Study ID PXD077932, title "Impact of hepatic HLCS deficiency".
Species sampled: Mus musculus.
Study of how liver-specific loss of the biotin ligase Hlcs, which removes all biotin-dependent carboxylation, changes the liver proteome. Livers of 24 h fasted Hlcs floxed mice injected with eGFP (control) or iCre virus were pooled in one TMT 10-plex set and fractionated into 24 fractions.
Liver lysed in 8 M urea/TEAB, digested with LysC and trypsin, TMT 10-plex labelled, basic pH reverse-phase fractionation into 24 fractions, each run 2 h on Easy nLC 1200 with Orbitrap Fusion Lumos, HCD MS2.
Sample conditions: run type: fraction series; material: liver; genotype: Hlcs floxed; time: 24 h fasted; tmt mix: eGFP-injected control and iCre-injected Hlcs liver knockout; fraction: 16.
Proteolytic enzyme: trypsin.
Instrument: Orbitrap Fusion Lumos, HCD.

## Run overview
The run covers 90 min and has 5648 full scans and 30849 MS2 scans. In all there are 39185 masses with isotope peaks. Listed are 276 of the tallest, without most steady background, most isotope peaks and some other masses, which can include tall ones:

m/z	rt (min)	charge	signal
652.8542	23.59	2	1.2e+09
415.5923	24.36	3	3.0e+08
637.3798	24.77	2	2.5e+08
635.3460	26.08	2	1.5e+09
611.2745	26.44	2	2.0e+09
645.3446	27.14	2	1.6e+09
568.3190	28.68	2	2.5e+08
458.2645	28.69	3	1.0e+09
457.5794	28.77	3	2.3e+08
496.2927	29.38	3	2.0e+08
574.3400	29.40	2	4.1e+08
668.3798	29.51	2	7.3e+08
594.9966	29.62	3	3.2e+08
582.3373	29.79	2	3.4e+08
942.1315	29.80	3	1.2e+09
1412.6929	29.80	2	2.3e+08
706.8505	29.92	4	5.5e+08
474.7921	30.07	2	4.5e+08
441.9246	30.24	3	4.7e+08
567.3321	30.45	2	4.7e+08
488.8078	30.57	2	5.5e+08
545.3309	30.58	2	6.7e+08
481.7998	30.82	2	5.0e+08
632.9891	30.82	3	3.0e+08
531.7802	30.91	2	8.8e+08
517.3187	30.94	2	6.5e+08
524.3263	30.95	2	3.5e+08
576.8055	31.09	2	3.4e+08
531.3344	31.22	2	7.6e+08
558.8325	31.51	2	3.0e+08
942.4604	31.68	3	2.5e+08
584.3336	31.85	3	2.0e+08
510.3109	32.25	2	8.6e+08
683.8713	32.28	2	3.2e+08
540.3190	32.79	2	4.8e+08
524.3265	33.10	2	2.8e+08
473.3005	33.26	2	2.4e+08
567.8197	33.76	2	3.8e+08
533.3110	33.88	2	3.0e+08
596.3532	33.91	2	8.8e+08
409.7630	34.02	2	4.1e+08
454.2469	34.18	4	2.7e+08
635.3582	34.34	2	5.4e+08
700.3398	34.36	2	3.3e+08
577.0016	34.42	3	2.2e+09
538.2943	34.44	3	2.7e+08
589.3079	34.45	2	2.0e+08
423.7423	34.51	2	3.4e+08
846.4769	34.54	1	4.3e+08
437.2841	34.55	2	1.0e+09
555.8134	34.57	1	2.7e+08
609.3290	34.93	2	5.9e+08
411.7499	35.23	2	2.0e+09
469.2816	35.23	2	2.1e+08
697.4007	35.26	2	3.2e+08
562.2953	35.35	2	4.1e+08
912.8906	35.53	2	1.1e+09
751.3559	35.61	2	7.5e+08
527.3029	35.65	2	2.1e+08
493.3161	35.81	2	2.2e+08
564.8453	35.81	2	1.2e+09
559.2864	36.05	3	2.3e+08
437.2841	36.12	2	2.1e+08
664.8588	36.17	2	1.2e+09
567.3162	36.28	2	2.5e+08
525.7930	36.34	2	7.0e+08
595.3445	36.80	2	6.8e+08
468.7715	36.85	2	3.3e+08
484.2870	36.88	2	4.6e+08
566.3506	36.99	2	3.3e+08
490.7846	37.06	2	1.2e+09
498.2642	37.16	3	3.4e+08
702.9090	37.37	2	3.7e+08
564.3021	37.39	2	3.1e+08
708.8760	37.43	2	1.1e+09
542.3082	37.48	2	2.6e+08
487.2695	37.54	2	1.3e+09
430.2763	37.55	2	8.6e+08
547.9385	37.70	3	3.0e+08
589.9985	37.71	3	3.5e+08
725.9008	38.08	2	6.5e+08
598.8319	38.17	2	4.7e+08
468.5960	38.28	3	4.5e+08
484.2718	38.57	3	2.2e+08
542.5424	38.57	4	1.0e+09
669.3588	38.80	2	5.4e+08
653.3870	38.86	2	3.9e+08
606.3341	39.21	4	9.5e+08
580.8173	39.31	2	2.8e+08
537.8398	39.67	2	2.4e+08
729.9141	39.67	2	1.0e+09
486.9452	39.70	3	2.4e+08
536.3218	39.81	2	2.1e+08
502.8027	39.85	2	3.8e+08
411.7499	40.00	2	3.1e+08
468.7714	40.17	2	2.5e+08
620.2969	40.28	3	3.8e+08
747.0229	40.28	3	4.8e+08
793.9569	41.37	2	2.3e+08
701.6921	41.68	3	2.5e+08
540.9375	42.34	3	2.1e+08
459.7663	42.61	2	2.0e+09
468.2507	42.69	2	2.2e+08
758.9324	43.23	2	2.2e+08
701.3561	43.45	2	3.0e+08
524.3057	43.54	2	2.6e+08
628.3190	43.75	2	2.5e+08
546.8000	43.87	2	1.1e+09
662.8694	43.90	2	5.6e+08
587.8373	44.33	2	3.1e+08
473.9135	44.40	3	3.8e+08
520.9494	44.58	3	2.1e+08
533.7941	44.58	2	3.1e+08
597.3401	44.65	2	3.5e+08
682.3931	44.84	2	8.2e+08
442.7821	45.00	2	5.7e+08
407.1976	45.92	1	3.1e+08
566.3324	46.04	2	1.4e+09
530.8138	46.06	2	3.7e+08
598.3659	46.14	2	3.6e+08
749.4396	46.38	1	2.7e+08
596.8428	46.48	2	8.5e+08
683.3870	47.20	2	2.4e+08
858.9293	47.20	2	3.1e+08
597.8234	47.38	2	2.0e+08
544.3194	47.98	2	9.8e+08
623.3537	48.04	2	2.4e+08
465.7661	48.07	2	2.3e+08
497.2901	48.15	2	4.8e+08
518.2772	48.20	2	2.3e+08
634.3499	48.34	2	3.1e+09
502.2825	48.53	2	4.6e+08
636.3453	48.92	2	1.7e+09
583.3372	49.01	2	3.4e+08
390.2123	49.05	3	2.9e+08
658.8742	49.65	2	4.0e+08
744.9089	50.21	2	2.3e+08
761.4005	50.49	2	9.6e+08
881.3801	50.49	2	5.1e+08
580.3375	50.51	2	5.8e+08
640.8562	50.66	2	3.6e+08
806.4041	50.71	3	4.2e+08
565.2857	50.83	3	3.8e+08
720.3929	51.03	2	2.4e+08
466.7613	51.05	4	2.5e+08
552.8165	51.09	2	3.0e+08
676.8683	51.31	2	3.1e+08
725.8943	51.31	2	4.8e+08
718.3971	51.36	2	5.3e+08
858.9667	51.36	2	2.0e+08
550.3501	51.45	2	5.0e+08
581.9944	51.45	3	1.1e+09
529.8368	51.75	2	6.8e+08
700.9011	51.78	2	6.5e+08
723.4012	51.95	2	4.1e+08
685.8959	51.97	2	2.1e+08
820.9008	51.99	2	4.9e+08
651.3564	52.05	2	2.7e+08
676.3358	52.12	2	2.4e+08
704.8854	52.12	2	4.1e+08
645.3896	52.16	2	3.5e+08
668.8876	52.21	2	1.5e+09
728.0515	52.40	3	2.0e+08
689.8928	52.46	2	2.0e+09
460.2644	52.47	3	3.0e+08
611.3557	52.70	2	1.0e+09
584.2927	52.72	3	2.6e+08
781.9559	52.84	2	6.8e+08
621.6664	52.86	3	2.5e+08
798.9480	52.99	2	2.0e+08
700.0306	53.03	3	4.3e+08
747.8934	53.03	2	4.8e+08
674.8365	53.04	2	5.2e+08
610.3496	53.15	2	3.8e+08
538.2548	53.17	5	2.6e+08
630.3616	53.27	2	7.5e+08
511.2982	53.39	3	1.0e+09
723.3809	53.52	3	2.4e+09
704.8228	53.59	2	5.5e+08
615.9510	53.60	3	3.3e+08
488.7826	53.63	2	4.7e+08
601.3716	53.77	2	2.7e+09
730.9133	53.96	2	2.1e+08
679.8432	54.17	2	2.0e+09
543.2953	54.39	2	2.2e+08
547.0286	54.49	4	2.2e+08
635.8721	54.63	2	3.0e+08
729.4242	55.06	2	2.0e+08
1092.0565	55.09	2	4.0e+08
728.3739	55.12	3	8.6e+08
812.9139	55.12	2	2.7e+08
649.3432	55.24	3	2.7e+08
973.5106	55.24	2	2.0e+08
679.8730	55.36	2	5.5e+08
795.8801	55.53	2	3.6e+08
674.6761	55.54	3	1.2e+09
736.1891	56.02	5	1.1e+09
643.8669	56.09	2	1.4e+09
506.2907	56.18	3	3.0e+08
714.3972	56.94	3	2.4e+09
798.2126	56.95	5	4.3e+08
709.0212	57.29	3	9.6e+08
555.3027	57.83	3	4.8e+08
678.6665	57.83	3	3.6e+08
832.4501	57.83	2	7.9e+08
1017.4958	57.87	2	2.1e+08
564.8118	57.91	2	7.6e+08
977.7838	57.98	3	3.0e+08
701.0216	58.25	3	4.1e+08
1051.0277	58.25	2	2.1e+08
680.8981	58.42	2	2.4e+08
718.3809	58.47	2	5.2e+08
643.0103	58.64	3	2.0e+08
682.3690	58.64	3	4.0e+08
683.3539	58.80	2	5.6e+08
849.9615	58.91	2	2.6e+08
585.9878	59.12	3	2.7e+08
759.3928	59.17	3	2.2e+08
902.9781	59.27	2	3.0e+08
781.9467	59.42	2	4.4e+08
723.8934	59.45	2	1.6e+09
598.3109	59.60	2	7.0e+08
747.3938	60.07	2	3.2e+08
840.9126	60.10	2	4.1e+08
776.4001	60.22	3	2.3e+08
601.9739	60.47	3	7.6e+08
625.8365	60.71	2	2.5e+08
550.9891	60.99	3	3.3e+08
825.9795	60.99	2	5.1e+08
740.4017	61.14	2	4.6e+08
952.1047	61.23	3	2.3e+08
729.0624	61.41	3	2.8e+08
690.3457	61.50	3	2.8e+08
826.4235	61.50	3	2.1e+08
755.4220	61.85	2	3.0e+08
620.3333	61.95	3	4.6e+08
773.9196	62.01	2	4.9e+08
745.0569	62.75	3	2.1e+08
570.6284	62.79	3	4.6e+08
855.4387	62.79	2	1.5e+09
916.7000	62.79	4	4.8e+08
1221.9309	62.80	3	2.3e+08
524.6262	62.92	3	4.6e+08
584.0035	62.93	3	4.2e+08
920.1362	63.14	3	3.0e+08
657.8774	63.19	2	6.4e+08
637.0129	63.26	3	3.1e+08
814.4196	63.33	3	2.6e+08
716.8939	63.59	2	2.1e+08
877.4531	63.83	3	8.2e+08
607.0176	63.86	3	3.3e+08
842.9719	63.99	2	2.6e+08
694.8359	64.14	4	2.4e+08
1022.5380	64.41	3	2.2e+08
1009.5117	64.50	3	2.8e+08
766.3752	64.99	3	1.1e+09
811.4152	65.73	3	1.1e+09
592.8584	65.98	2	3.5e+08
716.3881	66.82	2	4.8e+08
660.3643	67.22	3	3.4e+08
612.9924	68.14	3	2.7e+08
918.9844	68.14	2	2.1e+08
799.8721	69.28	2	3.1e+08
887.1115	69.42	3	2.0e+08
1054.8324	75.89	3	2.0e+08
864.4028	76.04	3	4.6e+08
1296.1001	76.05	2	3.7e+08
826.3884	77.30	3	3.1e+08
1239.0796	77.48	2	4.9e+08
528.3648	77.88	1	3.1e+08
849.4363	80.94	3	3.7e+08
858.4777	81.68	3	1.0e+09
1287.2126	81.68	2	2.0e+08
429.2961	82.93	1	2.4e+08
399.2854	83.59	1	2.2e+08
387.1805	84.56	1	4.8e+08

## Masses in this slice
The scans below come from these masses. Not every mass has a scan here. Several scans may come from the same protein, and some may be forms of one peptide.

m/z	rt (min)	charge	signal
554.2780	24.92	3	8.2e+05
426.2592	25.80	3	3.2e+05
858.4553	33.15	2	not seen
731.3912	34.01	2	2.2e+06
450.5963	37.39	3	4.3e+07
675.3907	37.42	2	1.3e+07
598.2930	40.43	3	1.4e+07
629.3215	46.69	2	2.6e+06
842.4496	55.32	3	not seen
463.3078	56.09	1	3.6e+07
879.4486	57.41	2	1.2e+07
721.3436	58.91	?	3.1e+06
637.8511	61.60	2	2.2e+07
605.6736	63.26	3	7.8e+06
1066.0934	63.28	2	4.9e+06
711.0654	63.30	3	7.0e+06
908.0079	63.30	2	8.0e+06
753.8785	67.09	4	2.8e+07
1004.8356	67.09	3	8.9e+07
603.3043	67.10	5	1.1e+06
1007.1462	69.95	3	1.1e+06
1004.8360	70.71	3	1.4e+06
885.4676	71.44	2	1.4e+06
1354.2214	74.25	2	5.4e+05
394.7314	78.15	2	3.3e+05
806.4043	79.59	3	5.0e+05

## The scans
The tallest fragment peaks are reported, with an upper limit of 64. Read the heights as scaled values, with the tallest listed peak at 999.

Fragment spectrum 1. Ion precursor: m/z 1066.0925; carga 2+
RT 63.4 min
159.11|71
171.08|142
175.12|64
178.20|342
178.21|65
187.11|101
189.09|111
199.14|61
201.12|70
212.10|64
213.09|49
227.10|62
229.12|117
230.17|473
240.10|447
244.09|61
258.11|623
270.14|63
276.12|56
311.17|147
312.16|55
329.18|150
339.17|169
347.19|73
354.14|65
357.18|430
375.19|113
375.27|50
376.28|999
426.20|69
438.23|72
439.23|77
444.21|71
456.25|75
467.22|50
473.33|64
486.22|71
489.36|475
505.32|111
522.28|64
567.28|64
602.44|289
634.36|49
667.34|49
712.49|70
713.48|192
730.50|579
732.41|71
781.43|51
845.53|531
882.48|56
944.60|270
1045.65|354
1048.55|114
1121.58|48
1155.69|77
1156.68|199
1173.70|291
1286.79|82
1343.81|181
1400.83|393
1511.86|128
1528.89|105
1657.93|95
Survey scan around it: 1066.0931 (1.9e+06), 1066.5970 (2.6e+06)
Matches:
1. STSVVEQGGIQTVDQLIK(tmt) (secure, 99%)
From: Programmed cell death 6-interacting protein (Pdcd6ip, Q9WU78)
Peaks accounted for:
159.11: internal SV-CO
171.08: b2-H2O
187.11: internal SV
189.09: b2
199.14: internal VV
201.12: internal TV
229.12: internal VE
230.17: cleaved tag
244.09: internal DQ
258.11: b3-H2O
276.12: b3
311.17: internal QTV-H2O
329.18: internal QTV
347.19: a4
357.18: b4-H2O
375.19: b4
376.28: y1
444.21: internal QTVD
456.25: b5-H2O
489.36: y2
602.44: y3
712.49: y4-H2O
713.48: y4-NH3
730.50: y4
845.53: y5
944.60: y6
1045.65: y7
1155.69: y8-H2O
1156.68: y8-NH3
1173.70: y8
1286.79: y9
1343.81: y10
1400.83: y11
1511.86: y12-NH3
1528.89: y12
1657.93: y13

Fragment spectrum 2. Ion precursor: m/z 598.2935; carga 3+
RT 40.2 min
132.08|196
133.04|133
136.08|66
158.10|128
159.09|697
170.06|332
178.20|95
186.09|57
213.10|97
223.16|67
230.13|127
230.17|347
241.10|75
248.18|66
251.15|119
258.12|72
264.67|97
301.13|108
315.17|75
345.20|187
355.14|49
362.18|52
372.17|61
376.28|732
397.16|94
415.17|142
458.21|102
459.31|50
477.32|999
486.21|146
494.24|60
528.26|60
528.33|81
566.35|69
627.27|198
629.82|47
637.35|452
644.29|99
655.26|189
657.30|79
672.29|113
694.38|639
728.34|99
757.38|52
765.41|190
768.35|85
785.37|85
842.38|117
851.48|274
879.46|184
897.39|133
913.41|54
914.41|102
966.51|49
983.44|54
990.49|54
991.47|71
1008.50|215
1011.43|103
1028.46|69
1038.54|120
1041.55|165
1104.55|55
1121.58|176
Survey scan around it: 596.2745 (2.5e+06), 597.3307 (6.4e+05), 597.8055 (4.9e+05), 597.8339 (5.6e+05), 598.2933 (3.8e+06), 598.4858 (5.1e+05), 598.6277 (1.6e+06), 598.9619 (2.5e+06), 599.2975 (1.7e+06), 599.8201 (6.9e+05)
Matches:
1. WANYHLENAGC(cam)TK(tmt) (secure, 99%)
From: Plastin-2 (Lcp1, Q61233)
Peaks accounted for:
133.04: imm(C(cam))
136.08: imm(Y)
159.09: imm(W)
186.09: internal AN
223.16: internal HL-CO
230.13: a2
230.17: cleaved tag
251.15: internal HL
258.12: b2
301.13: internal YH
355.14: b3-NH3
372.17: b3
376.28: y1
415.17: internal NYH
459.31: y2-H2O
477.32: y2
486.21: internal ANYH
494.24: internal HLEN
528.26: internal NYHL
629.82: y9²⁺
637.35: y3
644.29: a5
655.26: b5-NH3
672.29: b5
694.38: y4
757.38: a6
765.41: y5
768.35: b6-NH3
785.37: b6
879.46: y6
897.39: b7-NH3
914.41: b7
990.49: y7-H2O
991.47: y7-NH3
1008.50: y7
1011.43: b8-NH3
1028.46: b8
1104.55: y8-NH3
1121.58: y8

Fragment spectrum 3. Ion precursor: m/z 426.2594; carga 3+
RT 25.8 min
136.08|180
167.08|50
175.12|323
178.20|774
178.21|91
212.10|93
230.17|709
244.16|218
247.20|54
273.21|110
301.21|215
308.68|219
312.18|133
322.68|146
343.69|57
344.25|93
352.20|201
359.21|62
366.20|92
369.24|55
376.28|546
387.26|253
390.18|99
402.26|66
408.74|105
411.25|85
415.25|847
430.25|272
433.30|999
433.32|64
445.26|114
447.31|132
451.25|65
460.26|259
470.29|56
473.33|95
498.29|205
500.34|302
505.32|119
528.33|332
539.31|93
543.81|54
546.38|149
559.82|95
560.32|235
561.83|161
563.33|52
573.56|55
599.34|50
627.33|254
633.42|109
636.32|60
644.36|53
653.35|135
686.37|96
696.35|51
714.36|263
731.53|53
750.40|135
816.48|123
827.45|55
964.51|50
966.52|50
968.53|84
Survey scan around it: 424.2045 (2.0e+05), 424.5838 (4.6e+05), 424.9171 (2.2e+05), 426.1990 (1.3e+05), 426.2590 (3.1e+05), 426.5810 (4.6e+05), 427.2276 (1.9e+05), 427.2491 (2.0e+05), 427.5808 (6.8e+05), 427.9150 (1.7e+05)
Matches:
1. (tmt)-REESLGK(tmt) (probable, 90%)
From: Ubiquitin carboxyl-terminal hydrolase 24 (Usp24, B1AY13)
Peaks accounted for:
230.17: cleaved tag
322.68: b3²⁺
366.20: b4²⁺
376.28: y1
433.30: y2
451.25: b6²⁺
498.29: b2-NH3
546.38: y3
627.33: b3-NH3
633.42: y4
644.36: b3
714.36: b4-NH3
827.45: b5-NH3

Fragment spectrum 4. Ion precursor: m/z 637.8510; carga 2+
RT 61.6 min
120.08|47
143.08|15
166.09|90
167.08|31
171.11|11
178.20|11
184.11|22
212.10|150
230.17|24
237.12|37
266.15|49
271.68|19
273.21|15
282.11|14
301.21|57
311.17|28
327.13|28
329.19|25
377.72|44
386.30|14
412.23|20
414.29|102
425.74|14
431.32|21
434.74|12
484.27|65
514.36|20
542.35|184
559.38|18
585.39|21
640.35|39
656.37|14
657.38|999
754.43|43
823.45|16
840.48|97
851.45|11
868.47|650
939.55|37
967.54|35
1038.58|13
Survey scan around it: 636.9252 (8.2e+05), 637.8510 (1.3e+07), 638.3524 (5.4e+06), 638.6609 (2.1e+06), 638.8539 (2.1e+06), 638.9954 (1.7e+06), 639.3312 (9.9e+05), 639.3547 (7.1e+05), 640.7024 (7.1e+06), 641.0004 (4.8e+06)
Matches:
1. (tmt)-ALQDPNVAAF (secure, 99%)
From: Ornithine aminotransferase, mitochondrial (Oat, P29758)
Peaks accounted for:
120.08: imm(F)
143.08: internal AA
166.09: y1
171.11: internal VA
184.11: internal PN-CO
212.10: internal PN
230.17: cleaved tag
237.12: y2
273.21: a1
301.21: b1
311.17: internal PNV
327.13: internal DPN
386.30: a2
414.29: b2
514.36: a3
542.35: b3
640.35: b4-NH3
657.38: b4
754.43: b5
840.48: a6
851.45: b6-NH3
868.47: b6
939.55: a7
967.54: b7
1038.58: b8

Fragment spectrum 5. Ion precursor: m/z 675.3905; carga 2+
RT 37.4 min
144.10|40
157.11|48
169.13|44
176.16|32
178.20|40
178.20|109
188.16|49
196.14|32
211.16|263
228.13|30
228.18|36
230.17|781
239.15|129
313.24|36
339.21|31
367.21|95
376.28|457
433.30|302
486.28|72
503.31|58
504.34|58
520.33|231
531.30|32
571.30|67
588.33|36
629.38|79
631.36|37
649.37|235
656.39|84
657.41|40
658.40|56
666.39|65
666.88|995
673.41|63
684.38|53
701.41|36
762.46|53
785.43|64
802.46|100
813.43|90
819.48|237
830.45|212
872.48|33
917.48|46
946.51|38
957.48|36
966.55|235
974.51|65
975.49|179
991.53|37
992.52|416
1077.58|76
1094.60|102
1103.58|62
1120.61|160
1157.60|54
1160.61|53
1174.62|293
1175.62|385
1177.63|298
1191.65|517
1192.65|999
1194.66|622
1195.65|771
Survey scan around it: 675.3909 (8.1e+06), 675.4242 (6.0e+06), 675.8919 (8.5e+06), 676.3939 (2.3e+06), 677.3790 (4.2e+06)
Matches:
1. RVQFGIESGK(tmt) (secure, 99%)
From: Pyruvate kinase PKLR (Pklr, P53657)
Peaks accounted for:
228.18: a2
230.17: cleaved tag
239.15: b2-NH3
367.21: b3-NH3
376.28: y1
433.30: y2
503.31: a4
520.33: y3
531.30: b4
571.30: b5-NH3
588.33: b5
631.36: y4-H2O
649.37: y4
666.39: p-H2O²⁺
666.88: p-NH3²⁺
673.41: a6
684.38: b6-NH3
701.41: b6
762.46: y5
802.46: y6-NH3
813.43: b7-NH3
819.48: y6
830.45: b7
917.48: b8
946.51: a9
957.48: b9-NH3
966.55: y7
974.51: b9
1077.58: y8-NH3
1094.60: y8

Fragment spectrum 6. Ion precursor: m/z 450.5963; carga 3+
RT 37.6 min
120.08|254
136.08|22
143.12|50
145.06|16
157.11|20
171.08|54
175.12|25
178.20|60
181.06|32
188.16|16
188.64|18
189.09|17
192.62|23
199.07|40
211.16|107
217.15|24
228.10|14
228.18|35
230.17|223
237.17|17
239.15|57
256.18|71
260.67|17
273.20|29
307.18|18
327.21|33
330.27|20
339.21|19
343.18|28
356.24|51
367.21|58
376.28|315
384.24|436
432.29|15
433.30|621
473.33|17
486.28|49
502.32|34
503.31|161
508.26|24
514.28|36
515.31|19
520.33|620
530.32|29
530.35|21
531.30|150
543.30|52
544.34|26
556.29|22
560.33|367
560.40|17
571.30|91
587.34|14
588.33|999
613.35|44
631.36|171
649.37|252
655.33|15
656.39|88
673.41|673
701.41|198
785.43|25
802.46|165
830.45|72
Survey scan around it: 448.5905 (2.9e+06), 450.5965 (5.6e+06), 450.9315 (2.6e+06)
The same neutral mass as scan 5, in a different charge state and at about the same time. The peaks in common include that scan's b4, b5, b6, b7, y1, y2, y3 and y4.
Matches:
1. RVQFGIESGK(tmt) (secure, 99%)
From: Pyruvate kinase PKLR (Pklr, P53657)
Peaks accounted for:
120.08: b2-NH3²⁺
145.06: internal SG
188.64: y1²⁺
192.62: b3²⁺
217.15: y2²⁺
228.18: a2
230.17: cleaved tag
239.15: b2-NH3
256.18: b2
260.67: y3²⁺
356.24: a3
367.21: b3-NH3
376.28: y1
384.24: b3
433.30: y2
502.32: y3-H2O
503.31: a4
514.28: b4-NH3
520.33: y3
531.30: b4
560.33: a5
571.30: b5-NH3
588.33: b5
631.36: y4-H2O
649.37: y4
673.41: a6
701.41: b6
802.46: y6-NH3
830.45: b7

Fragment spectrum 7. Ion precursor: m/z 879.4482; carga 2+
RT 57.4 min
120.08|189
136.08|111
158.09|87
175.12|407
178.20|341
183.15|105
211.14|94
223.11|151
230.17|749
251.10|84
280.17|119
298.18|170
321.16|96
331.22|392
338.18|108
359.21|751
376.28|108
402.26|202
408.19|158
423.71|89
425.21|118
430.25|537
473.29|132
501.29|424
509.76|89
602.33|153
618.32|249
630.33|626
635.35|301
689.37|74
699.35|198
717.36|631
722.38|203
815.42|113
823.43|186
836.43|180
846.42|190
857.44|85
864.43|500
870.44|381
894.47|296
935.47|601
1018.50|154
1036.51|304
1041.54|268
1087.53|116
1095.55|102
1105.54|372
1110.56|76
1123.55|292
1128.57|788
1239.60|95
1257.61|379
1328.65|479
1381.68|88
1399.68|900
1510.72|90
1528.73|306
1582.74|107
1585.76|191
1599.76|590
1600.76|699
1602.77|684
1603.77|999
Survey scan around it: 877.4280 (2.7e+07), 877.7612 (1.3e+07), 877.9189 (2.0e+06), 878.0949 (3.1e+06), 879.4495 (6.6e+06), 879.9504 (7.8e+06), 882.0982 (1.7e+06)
Matches:
1. (tmt)-EAAESFATSPLSYR (secure, 99%)
From: Pyruvate kinase PKLR (Pklr, P53657)
Peaks accounted for:
120.08: imm(F)
136.08: imm(Y)
158.09: y1-NH3
175.12: y1
183.15: internal PL-CO
211.14: internal PL
223.11: internal SY-CO
230.17: cleaved tag
251.10: internal SY
280.17: internal SPL-H2O
298.18: internal SPL
321.16: y2-NH3
331.22: a1
338.18: y2
359.21: b1
402.26: a2
408.19: y3-NH3
425.21: y3
430.25: b2
473.29: a3
501.29: b3
602.33: a4
618.32: y5-NH3
630.33: b4
635.35: y5
689.37: a5
699.35: b5-H2O
717.36: b5
722.38: y6
823.43: y7
836.43: a6
846.42: b6-H2O
864.43: b6
870.44: p-H2O²⁺
894.47: y8
935.47: b7
1018.50: b8-H2O
1036.51: b8
1041.54: y9
1095.55: a9
1105.54: b9-H2O
1110.56: y10-H2O
1123.55: b9
1128.57: y10
1239.60: y11-H2O
1257.61: y11
1328.65: y12
1381.68: y13-H2O
1399.68: y13

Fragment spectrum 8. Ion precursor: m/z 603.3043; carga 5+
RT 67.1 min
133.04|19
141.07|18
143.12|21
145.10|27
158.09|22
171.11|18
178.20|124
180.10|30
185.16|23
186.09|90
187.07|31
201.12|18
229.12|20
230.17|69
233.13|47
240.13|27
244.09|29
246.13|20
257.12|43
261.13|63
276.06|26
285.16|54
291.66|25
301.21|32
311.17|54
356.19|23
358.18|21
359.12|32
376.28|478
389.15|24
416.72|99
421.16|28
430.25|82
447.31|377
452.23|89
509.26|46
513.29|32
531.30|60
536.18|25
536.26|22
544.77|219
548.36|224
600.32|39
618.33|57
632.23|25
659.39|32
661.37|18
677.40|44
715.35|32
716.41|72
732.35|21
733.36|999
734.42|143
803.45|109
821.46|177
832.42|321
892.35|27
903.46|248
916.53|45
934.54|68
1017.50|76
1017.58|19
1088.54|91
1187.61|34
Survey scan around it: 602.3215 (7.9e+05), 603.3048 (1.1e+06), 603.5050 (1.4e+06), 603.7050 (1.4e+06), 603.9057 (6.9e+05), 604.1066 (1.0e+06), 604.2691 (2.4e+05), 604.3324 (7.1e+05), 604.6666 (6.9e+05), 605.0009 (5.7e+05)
Matches:
1. (tmt)-AETSDVANAVLDGADC(cam)IM(ox)LSGETAK(tmt) (secure, 99%)
From: Pyruvate kinase PKLR (Pklr, P53657)
Peaks accounted for:
133.04: imm(C(cam))
143.12: internal VA-CO
158.09: internal AN-CO
171.11: internal VA
186.09: internal AN
187.07: internal AD
201.12: internal LS
229.12: internal LD
230.17: cleaved tag
233.13: internal IM(ox)-CO
244.09: internal DGA
257.12: internal ANA
261.13: internal IM(ox)
276.06: internal DC(cam)
285.16: internal VAN
301.21: b1
356.19: internal VANA
359.12: internal DGAD
376.28: y1
389.15: internal DC(cam)I
421.16: internal C(cam)IM(ox)
430.25: b2
447.31: y2
513.29: b3-H2O
531.30: b3
536.18: internal DC(cam)IM(ox)
548.36: y3
600.32: b4-H2O
618.33: b4
659.39: y4-H2O
677.40: y4
715.35: b5-H2O
716.41: y5-H2O
733.36: b5
734.42: y5
803.45: y6-H2O
821.46: y6
832.42: b6
903.46: b7
916.53: y7-H2O
934.54: y7
1017.50: b8
1017.58: y8-CH4SO
1088.54: b9
1187.61: b10

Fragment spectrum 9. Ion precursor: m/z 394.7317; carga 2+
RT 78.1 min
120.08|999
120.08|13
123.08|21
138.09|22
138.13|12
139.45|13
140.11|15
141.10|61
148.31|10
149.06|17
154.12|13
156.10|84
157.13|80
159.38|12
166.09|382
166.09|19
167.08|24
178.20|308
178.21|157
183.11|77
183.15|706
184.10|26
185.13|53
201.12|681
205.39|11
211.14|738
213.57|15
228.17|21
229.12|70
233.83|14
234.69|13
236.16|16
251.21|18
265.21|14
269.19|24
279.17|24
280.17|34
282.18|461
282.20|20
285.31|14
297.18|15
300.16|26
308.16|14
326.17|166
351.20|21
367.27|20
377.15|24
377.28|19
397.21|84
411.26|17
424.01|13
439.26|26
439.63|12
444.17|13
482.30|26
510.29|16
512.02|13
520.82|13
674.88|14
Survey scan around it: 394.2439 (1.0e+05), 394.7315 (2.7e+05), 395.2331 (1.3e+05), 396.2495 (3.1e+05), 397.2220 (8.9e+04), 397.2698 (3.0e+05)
Matches:
1. DLPLALF (uncertain, 50%)
2. something else (uncertain, 50%)
From: Ribokinase (Rbks, Q8R1Q9), if the peptide is right
Peaks accounted for:
120.08: imm(F)
157.13: internal LA-CO
166.09: y1
183.15: internal LP-CO
185.13: internal LA
201.12: a2
211.14: internal LP
229.12: b2
279.17: y2
282.18: internal PLA
308.16: b3-H2O
326.17: b3
411.26: a4
439.26: b4
482.30: a5
510.29: b5

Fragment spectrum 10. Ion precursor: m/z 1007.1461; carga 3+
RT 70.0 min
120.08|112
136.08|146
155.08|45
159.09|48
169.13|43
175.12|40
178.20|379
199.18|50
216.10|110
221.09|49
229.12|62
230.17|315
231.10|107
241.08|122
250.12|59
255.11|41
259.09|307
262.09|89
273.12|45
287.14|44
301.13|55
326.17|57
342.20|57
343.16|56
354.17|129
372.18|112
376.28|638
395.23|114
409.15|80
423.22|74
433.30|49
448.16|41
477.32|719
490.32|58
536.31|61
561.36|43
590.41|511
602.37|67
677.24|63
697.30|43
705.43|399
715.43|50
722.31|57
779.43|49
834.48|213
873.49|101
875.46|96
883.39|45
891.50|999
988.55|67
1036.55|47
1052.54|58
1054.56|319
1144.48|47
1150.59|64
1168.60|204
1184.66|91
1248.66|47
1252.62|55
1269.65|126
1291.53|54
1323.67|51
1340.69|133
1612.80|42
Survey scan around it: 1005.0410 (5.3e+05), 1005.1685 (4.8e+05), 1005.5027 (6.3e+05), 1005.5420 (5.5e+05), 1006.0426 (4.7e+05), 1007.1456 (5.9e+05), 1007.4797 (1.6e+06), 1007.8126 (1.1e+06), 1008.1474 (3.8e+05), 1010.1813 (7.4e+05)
Matches:
1. EEILDNWNM(ox)FVGSQATNYGEDLTK(tmt) (secure, 98%)
From: Reticulocalbin-1 (Rcn1, Q05186)
Peaks accounted for:
120.08: imm(F)
136.08: imm(Y)
159.09: imm(W)
216.10: internal SQ
221.09: internal YG
229.12: internal LD
230.17: cleaved tag
231.10: a2
241.08: b2-H2O
255.11: internal GSQ-H2O
259.09: b2
262.09: internal NM(ox)
273.12: internal GSQ
287.14: internal SQA
301.13: internal NW
342.20: internal ILD
343.16: internal LDN
354.17: b3-H2O
372.18: b3
376.28: y1
409.15: internal NM(ox)F
448.16: internal WNM(ox)
477.32: y2
590.41: y3
697.30: b6-NH3
705.43: y4
834.48: y5
873.49: y6-H2O
883.39: b7-NH3
891.50: y6
1036.55: y7-H2O
1054.56: y7
1150.59: y8-H2O
1168.60: y8
1252.62: y9-NH3
1269.65: y9
1291.53: b10-NH3
1323.67: y10-NH3
1340.69: y10
1612.80: y13

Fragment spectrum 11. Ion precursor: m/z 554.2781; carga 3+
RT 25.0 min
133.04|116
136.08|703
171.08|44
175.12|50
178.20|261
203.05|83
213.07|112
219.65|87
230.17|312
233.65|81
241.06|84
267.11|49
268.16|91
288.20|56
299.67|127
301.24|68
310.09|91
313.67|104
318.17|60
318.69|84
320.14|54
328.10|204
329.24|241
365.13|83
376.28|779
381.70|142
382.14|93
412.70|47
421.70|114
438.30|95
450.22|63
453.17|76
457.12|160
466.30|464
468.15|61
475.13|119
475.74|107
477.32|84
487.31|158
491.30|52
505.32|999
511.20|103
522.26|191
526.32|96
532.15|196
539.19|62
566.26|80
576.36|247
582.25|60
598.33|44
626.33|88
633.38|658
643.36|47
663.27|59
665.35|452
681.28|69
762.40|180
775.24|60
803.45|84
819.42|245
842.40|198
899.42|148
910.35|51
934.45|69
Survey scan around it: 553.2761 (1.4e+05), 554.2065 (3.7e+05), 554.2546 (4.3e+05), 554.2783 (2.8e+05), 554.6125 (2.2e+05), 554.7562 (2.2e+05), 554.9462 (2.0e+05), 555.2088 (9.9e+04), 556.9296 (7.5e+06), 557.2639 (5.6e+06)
Matches:
1. (tmt)-VHC(cam)TDGPC(cam)EK(tmt) (secure, 99%)
From: Zinc transporter ZIP4 (Slc39a4, Q78IQ7)
Peaks accounted for:
133.04: imm(C(cam))
230.17: cleaved tag
233.65: b2²⁺
301.24: a1
313.67: b3²⁺
329.24: b1
376.28: y1
381.70: y4²⁺
412.70: b5-H2O²⁺
421.70: b5²⁺
438.30: a2
450.22: b6²⁺
466.30: b2
487.31: y2-H2O
505.32: y2
598.33: a3
626.33: b3
665.35: y3
762.40: y4
819.42: y5
842.40: b5
899.42: b6
934.45: y6

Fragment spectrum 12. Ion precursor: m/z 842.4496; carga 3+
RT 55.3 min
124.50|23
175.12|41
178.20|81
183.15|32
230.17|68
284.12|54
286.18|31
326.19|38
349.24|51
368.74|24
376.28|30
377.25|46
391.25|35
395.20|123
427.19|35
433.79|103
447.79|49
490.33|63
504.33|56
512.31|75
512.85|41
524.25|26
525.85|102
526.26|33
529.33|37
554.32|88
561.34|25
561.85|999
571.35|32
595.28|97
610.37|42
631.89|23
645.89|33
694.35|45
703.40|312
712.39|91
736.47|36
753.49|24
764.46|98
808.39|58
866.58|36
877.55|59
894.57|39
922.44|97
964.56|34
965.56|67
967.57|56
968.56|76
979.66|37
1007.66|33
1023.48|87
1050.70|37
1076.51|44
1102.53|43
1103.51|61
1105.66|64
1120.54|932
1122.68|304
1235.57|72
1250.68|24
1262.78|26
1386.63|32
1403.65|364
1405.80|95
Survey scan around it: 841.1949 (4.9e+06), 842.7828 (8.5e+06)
Matches:
1. (tmt)-GQRPIILDPADPTNNVAEGYR (secure, 99%)
From: 2'-5'-oligoadenylate synthase-like protein 1 (Oasl1, Q8VI94)
Peaks accounted for:
175.12: y1
230.17: cleaved tag
284.12: internal DPA
286.18: b3²⁺
326.19: b4-NH3²⁺
391.25: b5²⁺
395.20: y3
427.19: internal PTNN
447.79: b6²⁺
504.33: b7²⁺
524.25: y4
526.26: internal PTNNV
554.32: b3-NH3
561.85: b8²⁺
571.35: b3
595.28: y5
610.37: b9²⁺
645.89: b10²⁺
694.35: y6
703.40: b11²⁺
764.46: b5-NH3
808.39: y7
866.58: a6
877.55: b6-NH3
894.57: b6
922.44: y8
979.66: a7
1007.66: b7
1023.48: y9
1102.53: y10-H2O
1103.51: y10-NH3
1105.66: b8-NH3
1120.54: y10
1122.68: b8
1235.57: y11
1386.63: y13-NH3
1403.65: y13
1405.80: b11

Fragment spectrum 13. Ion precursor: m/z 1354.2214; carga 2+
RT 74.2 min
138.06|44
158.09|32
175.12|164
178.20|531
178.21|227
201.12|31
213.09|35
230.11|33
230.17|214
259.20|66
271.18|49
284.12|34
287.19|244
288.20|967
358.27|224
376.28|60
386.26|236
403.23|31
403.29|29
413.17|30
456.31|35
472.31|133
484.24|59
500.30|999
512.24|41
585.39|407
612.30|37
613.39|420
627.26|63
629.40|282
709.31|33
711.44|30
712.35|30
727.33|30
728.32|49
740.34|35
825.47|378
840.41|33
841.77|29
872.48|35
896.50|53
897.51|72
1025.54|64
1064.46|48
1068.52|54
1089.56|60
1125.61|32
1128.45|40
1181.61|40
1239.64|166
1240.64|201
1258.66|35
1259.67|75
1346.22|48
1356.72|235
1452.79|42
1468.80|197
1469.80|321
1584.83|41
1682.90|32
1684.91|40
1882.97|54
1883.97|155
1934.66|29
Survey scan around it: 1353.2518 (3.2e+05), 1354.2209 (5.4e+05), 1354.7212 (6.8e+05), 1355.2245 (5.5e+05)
Matches:
1. (tmt)-GVNLPN(deam)AEVDLPGLSEQDLLDLR (secure, 98%)
From: Pyruvate kinase PKLR (Pklr, P53657)
Peaks accounted for:
158.09: y1-NH3
175.12: y1
201.12: internal LS
213.09: internal PN(deam)
230.17: cleaved tag
259.20: a1
271.18: y2-NH3
284.12: internal PN(deam)A
287.19: b1
288.20: y2
358.27: a2
386.26: b2
403.23: y3
413.17: internal PN(deam)AE
472.31: a3
484.24: internal PGLSE
500.30: b3
512.24: internal PN(deam)AEV
585.39: a4
612.30: internal PGLSEQ
613.39: b4
627.26: internal PN(deam)AEVD
629.40: y5
825.47: b6
872.48: y7
896.50: b7
1025.54: b8
1239.64: b10
1240.64: y11-H2O
1258.66: y11
1468.80: y13
1469.80: y13 isotope
1682.90: y15
1882.97: y17

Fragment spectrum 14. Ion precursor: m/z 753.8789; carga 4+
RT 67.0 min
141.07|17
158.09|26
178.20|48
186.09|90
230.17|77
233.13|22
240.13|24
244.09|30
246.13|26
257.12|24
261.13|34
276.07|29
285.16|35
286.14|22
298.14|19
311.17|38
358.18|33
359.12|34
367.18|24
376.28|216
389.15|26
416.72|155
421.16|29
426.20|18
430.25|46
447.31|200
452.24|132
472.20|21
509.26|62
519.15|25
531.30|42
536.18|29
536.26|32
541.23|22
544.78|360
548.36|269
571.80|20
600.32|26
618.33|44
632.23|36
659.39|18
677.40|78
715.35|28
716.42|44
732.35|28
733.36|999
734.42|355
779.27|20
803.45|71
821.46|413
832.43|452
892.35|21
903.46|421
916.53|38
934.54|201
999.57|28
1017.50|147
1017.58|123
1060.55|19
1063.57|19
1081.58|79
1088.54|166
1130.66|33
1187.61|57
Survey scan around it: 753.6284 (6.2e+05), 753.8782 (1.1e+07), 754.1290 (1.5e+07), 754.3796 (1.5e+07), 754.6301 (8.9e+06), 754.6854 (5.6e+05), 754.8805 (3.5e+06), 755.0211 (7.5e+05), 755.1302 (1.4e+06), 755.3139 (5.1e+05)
Same neutral mass as scan 8, in a different charge state and at about the same time. Recurring here: that scan's b10, y1, y2, y3, y4, y5, y6 and y7.
Matches:
1. (tmt)-AETSDVANAVLDGADC(cam)IM(ox)LSGETAK(tmt) (secure, 99%)
From: Pyruvate kinase PKLR (Pklr, P53657)
Peaks accounted for:
158.09: internal AN-CO
186.09: internal AN
230.17: cleaved tag
233.13: internal IM(ox)-CO
244.09: internal DGA
257.12: internal ANA
261.13: internal IM(ox)
276.07: internal DC(cam)
285.16: internal VAN
286.14: internal DVA
359.12: internal DGAD
376.28: y1
389.15: internal DC(cam)I
421.16: internal C(cam)IM(ox)
430.25: b2
447.31: y2
531.30: b3
536.18: internal DC(cam)IM(ox)
548.36: y3
600.32: b4-H2O
618.33: b4
659.39: y4-H2O
677.40: y4
715.35: b5-H2O
716.42: y5-H2O
733.36: b5
734.42: y5
803.45: y6-H2O
821.46: y6
832.43: b6
903.46: b7
916.53: y7-H2O
934.54: y7
1017.50: b8
1017.58: y8-CH4SO
1060.55: a9
1063.57: y8-H2O
1081.58: y8
1088.54: b9
1130.66: y9-CH4SO
1187.61: b10

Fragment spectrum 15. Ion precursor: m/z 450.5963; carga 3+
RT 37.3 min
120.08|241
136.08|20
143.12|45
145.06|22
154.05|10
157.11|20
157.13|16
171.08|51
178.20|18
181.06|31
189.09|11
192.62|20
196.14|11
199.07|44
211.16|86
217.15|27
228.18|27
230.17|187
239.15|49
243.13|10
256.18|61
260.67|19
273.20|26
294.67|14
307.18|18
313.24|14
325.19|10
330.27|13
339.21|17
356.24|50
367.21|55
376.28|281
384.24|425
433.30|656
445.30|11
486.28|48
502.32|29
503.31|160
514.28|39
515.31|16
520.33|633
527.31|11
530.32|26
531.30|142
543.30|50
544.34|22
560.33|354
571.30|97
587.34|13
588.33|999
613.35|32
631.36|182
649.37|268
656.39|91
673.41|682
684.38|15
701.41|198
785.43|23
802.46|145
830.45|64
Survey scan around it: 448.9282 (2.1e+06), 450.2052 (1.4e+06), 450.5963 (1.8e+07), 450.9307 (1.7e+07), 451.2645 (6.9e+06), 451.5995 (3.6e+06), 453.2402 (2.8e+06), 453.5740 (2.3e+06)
The same precursor as scan 6 and at about the same time. Shared peaks include that scan's b6, b7, y1, y2, y2²⁺, y3, y3²⁺ and y4.
Matches:
1. RVQFGIESGK(tmt) (secure, 99%)
From: Pyruvate kinase PKLR (Pklr, P53657)
Peaks accounted for:
120.08: b2-NH3²⁺
145.06: internal SG
192.62: b3²⁺
217.15: y2²⁺
228.18: a2
230.17: cleaved tag
239.15: b2-NH3
243.13: internal IE
256.18: b2
260.67: y3²⁺
294.67: b5²⁺
325.19: y4²⁺
356.24: a3
367.21: b3-NH3
376.28: y1
384.24: b3
433.30: y2
502.32: y3-H2O
503.31: a4
514.28: b4-NH3
520.33: y3
531.30: b4
560.33: a5
571.30: b5-NH3
588.33: b5
631.36: y4-H2O
649.37: y4
673.41: a6
684.38: b6-NH3
701.41: b6
802.46: y6-NH3
830.45: b7

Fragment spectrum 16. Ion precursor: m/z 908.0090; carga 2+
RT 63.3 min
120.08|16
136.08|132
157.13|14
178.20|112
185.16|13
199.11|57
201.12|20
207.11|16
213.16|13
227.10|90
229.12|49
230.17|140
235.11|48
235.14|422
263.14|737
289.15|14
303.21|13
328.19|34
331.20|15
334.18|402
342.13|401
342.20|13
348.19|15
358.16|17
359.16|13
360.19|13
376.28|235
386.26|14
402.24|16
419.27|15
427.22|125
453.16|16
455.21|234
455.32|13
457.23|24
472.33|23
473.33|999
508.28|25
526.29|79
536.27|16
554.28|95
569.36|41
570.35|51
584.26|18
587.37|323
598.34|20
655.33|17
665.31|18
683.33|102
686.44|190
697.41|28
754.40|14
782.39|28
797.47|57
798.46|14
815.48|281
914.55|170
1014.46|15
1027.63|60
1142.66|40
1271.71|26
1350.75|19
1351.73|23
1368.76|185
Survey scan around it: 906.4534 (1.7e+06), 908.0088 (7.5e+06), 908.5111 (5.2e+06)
Matches:
1. VYALPEDLVEVNPK(tmt) (secure, 99%)
From: Plastin-2 (Lcp1, Q61233)
Peaks accounted for:
136.08: imm(Y)
185.16: internal LV-CO
199.11: internal PE-CO
201.12: internal DL-CO
207.11: internal YA-CO
213.16: internal LV
227.10: internal PE
229.12: internal DL
230.17: cleaved tag
235.11: internal YA
235.14: a2
263.14: b2
328.19: internal DLV
334.18: b3
342.13: internal PED
342.20: internal LVE
348.19: internal YAL
358.16: internal EDL
376.28: y1
455.21: internal LPED
455.32: y2-H2O
457.23: internal EDLV
473.33: y2
554.28: internal PEDLV
569.36: y3-H2O
570.35: y3-NH3
587.37: y3
683.33: internal PEDLVE
686.44: y4
797.47: y5-H2O
798.46: y5-NH3
815.48: y5
914.55: y6
1027.63: y7
1142.66: y8
1271.71: y9
1350.75: y10-H2O
1351.73: y10-NH3
1368.76: y10

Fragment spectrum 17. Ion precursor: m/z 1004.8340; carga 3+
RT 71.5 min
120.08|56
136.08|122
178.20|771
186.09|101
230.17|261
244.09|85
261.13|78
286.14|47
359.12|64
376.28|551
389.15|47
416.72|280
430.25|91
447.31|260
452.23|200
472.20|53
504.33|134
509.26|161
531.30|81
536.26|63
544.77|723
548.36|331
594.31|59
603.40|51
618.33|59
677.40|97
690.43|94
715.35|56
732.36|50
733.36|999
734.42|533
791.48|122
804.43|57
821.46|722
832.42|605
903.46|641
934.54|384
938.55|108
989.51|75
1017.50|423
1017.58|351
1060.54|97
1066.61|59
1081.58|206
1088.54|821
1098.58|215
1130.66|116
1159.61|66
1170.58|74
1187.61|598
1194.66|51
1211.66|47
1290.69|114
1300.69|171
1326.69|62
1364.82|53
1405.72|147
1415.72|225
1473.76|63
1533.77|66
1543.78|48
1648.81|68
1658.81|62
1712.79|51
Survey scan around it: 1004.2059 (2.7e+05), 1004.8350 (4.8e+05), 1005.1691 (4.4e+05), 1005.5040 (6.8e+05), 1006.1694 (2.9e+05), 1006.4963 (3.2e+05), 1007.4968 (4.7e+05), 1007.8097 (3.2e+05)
Same neutral mass as scan 8, at another charge, but 4 min later. The peaks in common include scan 8's b10, y1, y2, y3, y4, y5, y6 and y7.
Matches:
1. (tmt)-AETSDVANAVLDGADC(cam)IM(ox)LSGETAK(tmt) (secure, 99%)
From: Pyruvate kinase PKLR (Pklr, P53657)
Peaks accounted for:
186.09: internal AN
230.17: cleaved tag
244.09: internal DGA
261.13: internal IM(ox)
286.14: internal DVA
359.12: internal DGAD
376.28: y1
389.15: internal DC(cam)I
430.25: b2
447.31: y2
531.30: b3
548.36: y3
618.33: b4
677.40: y4
715.35: b5-H2O
733.36: b5
734.42: y5
804.43: y6-NH3
821.46: y6
832.42: b6
903.46: b7
934.54: y7
989.51: a8
1017.50: b8
1017.58: y8-CH4SO
1060.54: a9
1081.58: y8
1088.54: b9
1130.66: y9-CH4SO
1159.61: a10
1170.58: b10-NH3
1187.61: b10
1194.66: y9
1290.69: y10-CH4SO
1300.69: b11
1405.72: y11-CH4SO
1415.72: b12
1533.77: y13-CH4SO
1543.78: b14
1648.81: y14-CH4SO
1658.81: b15
1712.79: y14

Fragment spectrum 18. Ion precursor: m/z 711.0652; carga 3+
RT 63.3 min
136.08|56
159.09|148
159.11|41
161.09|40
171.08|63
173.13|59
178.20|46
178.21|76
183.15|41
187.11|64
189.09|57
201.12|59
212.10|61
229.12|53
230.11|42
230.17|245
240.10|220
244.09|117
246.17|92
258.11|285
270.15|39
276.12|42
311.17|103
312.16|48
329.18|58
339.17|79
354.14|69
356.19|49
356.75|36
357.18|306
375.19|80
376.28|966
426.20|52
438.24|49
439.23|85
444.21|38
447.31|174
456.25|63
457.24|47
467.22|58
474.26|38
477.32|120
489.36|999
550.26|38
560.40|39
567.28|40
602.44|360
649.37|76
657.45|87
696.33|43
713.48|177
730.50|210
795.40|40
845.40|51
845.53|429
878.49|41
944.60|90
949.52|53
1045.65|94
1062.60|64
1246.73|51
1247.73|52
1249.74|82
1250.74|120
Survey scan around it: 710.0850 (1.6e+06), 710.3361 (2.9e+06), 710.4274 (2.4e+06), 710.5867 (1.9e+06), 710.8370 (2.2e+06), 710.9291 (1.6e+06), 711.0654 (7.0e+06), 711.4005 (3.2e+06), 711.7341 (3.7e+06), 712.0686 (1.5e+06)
The same neutral mass as scan 1, in a different charge state and at about the same time. Shared peaks include scan 1's b4, y1, y2, y3, y4, y5, y6 and y7.
Matches:
1. STSVVEQGGIQTVDQLIK(tmt) (secure, 99%)
From: Programmed cell death 6-interacting protein (Pdcd6ip, Q9WU78)
Peaks accounted for:
159.11: internal SV-CO
161.09: a2
171.08: b2-H2O
173.13: internal TV-CO
187.11: internal SV
189.09: b2
201.12: internal TV
212.10: internal QT-H2O
229.12: internal VE
230.11: internal QT
230.17: cleaved tag
244.09: internal DQ
258.11: b3-H2O
276.12: b3
311.17: internal QTV-H2O
329.18: internal QTV
356.19: internal QGGI
357.18: b4-H2O
375.19: b4
376.28: y1
444.21: internal QTVD
456.25: b5-H2O
474.26: b5
489.36: y2
602.44: y3
713.48: y4-NH3
730.50: y4
845.40: b9
845.53: y5
944.60: y6
1045.65: y7

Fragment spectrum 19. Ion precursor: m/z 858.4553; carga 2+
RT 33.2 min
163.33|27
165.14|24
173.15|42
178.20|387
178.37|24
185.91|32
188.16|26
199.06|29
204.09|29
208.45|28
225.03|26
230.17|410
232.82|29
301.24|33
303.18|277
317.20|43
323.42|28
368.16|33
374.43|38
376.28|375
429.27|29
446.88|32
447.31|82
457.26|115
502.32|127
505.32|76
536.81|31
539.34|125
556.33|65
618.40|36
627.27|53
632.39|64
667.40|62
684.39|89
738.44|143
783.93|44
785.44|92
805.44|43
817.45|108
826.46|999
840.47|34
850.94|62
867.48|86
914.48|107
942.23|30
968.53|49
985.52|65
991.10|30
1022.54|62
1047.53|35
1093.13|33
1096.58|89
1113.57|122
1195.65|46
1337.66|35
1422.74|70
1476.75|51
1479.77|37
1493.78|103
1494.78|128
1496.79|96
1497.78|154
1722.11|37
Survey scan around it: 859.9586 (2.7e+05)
Matches:
1. (tmt)-SGM(ox)VQTEAQYK(tmt) (secure, 99%)
From: Tyrosine-protein phosphatase non-receptor type 6 (Ptpn6, P29351)
Peaks accounted for:
230.17: cleaved tag
317.20: b1
376.28: y1
457.26: b3-CH4SO
539.34: y2
556.33: b4-CH4SO
667.40: y3
684.39: b5-CH4SO
738.44: y4
785.44: b6-CH4SO
826.46: p-CH4SO²⁺
867.48: y5
914.48: b7-CH4SO
968.53: y6
985.52: b8-CH4SO
1096.58: y7
1113.57: b9-CH4SO
1195.65: y8

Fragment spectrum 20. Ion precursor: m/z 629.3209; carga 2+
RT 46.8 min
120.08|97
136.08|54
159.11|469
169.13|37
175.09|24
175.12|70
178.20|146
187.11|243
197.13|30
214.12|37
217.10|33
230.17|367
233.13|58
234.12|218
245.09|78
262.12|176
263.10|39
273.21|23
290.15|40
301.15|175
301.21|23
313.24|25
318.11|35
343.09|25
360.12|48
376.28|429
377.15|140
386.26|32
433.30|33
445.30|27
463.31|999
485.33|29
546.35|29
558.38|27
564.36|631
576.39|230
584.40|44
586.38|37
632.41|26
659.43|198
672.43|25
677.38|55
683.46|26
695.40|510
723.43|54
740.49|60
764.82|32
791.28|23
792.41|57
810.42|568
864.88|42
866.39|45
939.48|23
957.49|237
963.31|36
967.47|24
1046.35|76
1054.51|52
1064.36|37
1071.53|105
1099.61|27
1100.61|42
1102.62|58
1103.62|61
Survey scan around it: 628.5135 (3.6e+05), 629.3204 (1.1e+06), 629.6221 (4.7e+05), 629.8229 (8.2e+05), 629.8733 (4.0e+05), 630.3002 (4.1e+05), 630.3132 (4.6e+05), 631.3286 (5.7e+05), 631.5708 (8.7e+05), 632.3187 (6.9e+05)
Matches:
1. SVNFDMTSK(tmt) (secure, 99%)
From: Programmed cell death 6-interacting protein (Pdcd6ip, Q9WU78)
Peaks accounted for:
120.08: imm(F)
159.11: a2
187.11: b2
214.12: internal VN
230.17: cleaved tag
234.12: internal NF-CO
262.12: internal NF
263.10: internal FD
301.15: b3
376.28: y1
377.15: internal NFD
445.30: y2-H2O
463.31: y2
546.35: y3-H2O
564.36: y3
677.38: y4-H2O
695.40: y4
792.41: y5-H2O
810.42: y5
939.48: y6-H2O
957.49: y6
1054.51: y7-NH3
1071.53: y7

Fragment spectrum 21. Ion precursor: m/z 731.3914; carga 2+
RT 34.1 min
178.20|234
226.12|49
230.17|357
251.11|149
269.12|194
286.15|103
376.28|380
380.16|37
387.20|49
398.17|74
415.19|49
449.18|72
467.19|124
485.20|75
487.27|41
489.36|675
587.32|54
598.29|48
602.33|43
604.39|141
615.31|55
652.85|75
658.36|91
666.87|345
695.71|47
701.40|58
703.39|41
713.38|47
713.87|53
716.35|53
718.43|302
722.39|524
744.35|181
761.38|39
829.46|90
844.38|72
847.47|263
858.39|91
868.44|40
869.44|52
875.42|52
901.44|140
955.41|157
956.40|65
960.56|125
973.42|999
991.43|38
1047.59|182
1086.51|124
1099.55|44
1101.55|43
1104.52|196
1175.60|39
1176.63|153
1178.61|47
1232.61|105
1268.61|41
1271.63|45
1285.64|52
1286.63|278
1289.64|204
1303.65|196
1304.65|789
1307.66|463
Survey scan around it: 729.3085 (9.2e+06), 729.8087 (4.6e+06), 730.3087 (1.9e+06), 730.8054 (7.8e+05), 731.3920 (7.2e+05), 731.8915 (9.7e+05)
Matches:
1. ERESLENDLK(tmt) (secure, 99%)
From: Programmed cell death 6-interacting protein (Pdcd6ip, Q9WU78)
Peaks accounted for:
230.17: cleaved tag
269.12: b2-NH3
286.15: b2
376.28: y1
387.20: a3
398.17: b3-NH3
415.19: b3
485.20: b4-NH3
489.36: y2
587.32: a5
598.29: b5-NH3
604.39: y3
615.31: b5
658.36: y9-NH3²⁺
666.87: y9²⁺
701.40: y4-NH3
716.35: a6
718.43: y4
722.39: p-H2O²⁺
744.35: b6
829.46: y5-H2O
847.47: y5
858.39: b7
955.41: b8-H2O
956.40: b8-NH3
960.56: y6
973.42: b8
1047.59: y7
1086.51: b9
1176.63: y8

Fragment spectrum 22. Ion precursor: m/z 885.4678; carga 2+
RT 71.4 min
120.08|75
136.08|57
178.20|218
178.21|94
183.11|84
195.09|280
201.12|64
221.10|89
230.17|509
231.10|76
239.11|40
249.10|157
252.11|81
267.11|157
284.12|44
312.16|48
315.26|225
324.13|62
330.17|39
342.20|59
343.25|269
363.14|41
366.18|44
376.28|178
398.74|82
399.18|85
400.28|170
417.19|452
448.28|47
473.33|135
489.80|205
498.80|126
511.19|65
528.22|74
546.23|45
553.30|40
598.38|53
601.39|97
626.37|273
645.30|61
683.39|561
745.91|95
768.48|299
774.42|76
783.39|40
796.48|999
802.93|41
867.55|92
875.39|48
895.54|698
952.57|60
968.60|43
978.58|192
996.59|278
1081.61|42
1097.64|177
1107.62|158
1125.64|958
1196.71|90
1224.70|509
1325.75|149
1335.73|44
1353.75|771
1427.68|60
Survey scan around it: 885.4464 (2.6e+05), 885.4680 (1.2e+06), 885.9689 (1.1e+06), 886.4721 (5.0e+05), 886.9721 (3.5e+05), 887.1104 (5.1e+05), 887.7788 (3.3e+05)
Matches:
1. (tmt)-IGPEGLVTEVEHGGF (secure, 99%)
From: Pyruvate kinase PKLR (Pklr, P53657)
Peaks accounted for:
120.08: imm(F)
183.11: internal VT-H2O
195.09: internal HG
201.12: internal VT
230.17: cleaved tag
231.10: internal TE
239.11: internal EH-CO
249.10: internal EH-H2O
252.11: internal HGG
267.11: internal EH
284.12: internal GPE
312.16: internal VTE-H2O
315.26: a1
324.13: internal EHG
330.17: internal VTE
343.25: b1
366.18: internal VEH
399.18: y4-H2O
400.28: b2
417.19: y4
528.22: y5-H2O
546.23: y5
598.38: a4
626.37: b4
645.30: y6
683.39: b5
745.91: b12²⁺
768.48: a6
774.42: b13²⁺
796.48: b6
802.93: b14²⁺
867.55: a7
875.39: y8
895.54: b7
968.60: a8
978.58: b8-H2O
996.59: b8
1097.64: a9
1107.62: b9-H2O
1125.64: b9
1196.71: a10
1224.70: b10
1325.75: a11
1335.73: b11-H2O
1353.75: b11
1427.68: y14

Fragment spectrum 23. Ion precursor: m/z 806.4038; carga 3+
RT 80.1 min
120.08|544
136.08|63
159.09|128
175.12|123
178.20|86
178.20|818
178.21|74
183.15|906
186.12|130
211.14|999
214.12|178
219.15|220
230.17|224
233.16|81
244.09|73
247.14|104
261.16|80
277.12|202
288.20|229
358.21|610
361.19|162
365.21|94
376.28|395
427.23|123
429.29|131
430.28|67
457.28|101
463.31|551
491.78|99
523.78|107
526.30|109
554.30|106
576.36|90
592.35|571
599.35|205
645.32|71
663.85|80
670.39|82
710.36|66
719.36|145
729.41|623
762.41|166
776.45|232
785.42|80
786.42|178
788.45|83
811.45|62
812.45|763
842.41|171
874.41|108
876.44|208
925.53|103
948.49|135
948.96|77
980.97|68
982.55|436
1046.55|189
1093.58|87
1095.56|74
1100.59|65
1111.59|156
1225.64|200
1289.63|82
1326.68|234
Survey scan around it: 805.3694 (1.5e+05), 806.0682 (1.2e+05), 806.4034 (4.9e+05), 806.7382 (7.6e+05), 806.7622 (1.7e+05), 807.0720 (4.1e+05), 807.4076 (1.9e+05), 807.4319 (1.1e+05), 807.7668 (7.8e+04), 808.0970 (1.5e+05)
Matches: unknown

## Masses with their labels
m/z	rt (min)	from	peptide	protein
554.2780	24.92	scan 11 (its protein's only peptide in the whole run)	(tmt)-VHC(cam)TDGPC(cam)EK(tmt)	Slc39a4 (rests on one peptide)
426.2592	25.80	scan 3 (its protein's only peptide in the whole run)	(tmt)-REESLGK(tmt)	Usp24 (rests on one peptide)
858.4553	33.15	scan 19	(tmt)-SGM(ox)VQTEAQYK(tmt)	Ptpn6
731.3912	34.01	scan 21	ERESLENDLK(tmt)	Pdcd6ip
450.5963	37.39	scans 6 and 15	RVQFGIESGK(tmt)	Pklr
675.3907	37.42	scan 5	RVQFGIESGK(tmt)	Pklr
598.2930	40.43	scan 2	WANYHLENAGC(cam)TK(tmt)	Lcp1
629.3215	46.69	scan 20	SVNFDMTSK(tmt)	Pdcd6ip
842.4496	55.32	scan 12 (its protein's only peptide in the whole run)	(tmt)-GQRPIILDPADPTNNVAEGYR	Oasl1 (rests on one peptide)
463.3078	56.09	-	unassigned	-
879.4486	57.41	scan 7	(tmt)-EAAESFATSPLSYR	Pklr
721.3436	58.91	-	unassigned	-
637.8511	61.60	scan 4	(tmt)-ALQDPNVAAF	Oat
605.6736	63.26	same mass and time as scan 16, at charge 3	VYALPEDLVEVNPK(tmt)	Lcp1
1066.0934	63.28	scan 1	STSVVEQGGIQTVDQLIK(tmt)	Pdcd6ip
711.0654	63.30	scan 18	STSVVEQGGIQTVDQLIK(tmt)	Pdcd6ip
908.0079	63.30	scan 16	VYALPEDLVEVNPK(tmt)	Lcp1
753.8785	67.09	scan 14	(tmt)-AETSDVANAVLDGADC(cam)IM(ox)LSGETAK(tmt)	Pklr
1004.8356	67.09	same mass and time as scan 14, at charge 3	(tmt)-AETSDVANAVLDGADC(cam)IM(ox)LSGETAK(tmt)	Pklr
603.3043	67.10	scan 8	(tmt)-AETSDVANAVLDGADC(cam)IM(ox)LSGETAK(tmt)	Pklr
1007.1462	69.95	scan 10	EEILDNWNM(ox)FVGSQATNYGEDLTK(tmt)	Rcn1
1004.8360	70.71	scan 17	(tmt)-AETSDVANAVLDGADC(cam)IM(ox)LSGETAK(tmt)	Pklr
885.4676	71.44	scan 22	(tmt)-IGPEGLVTEVEHGGF	Pklr
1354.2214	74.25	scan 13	(tmt)-GVNLPN(deam)AEVDLPGLSEQDLLDLR	Pklr
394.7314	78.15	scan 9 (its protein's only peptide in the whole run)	DLPLALF (uncertain)	Rbks, if the peptide is right (rests on one peptide)
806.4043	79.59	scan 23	unassigned	-

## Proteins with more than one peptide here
- Scans 1, 18, 20 and 21: 3 peptides of Programmed cell death 6-interacting protein (Pdcd6ip, Q9WU78). These scans cover residues 421-438 and 565-583 of its 869 residues.
- Scans 2 and 16: 2 peptides of Plastin-2 (Lcp1, Q61233). These scans cover residues 273-285 and 597-610 of its 627 residues.
- Scans 5, 6, 7, 8, 13, 14, 15, 17 and 22: 5 peptides of Pyruvate kinase PKLR (Pklr, P53657). These scans cover residues 136-149, 231-245, 251-273, 386-410 and 532-541 of its 574 residues.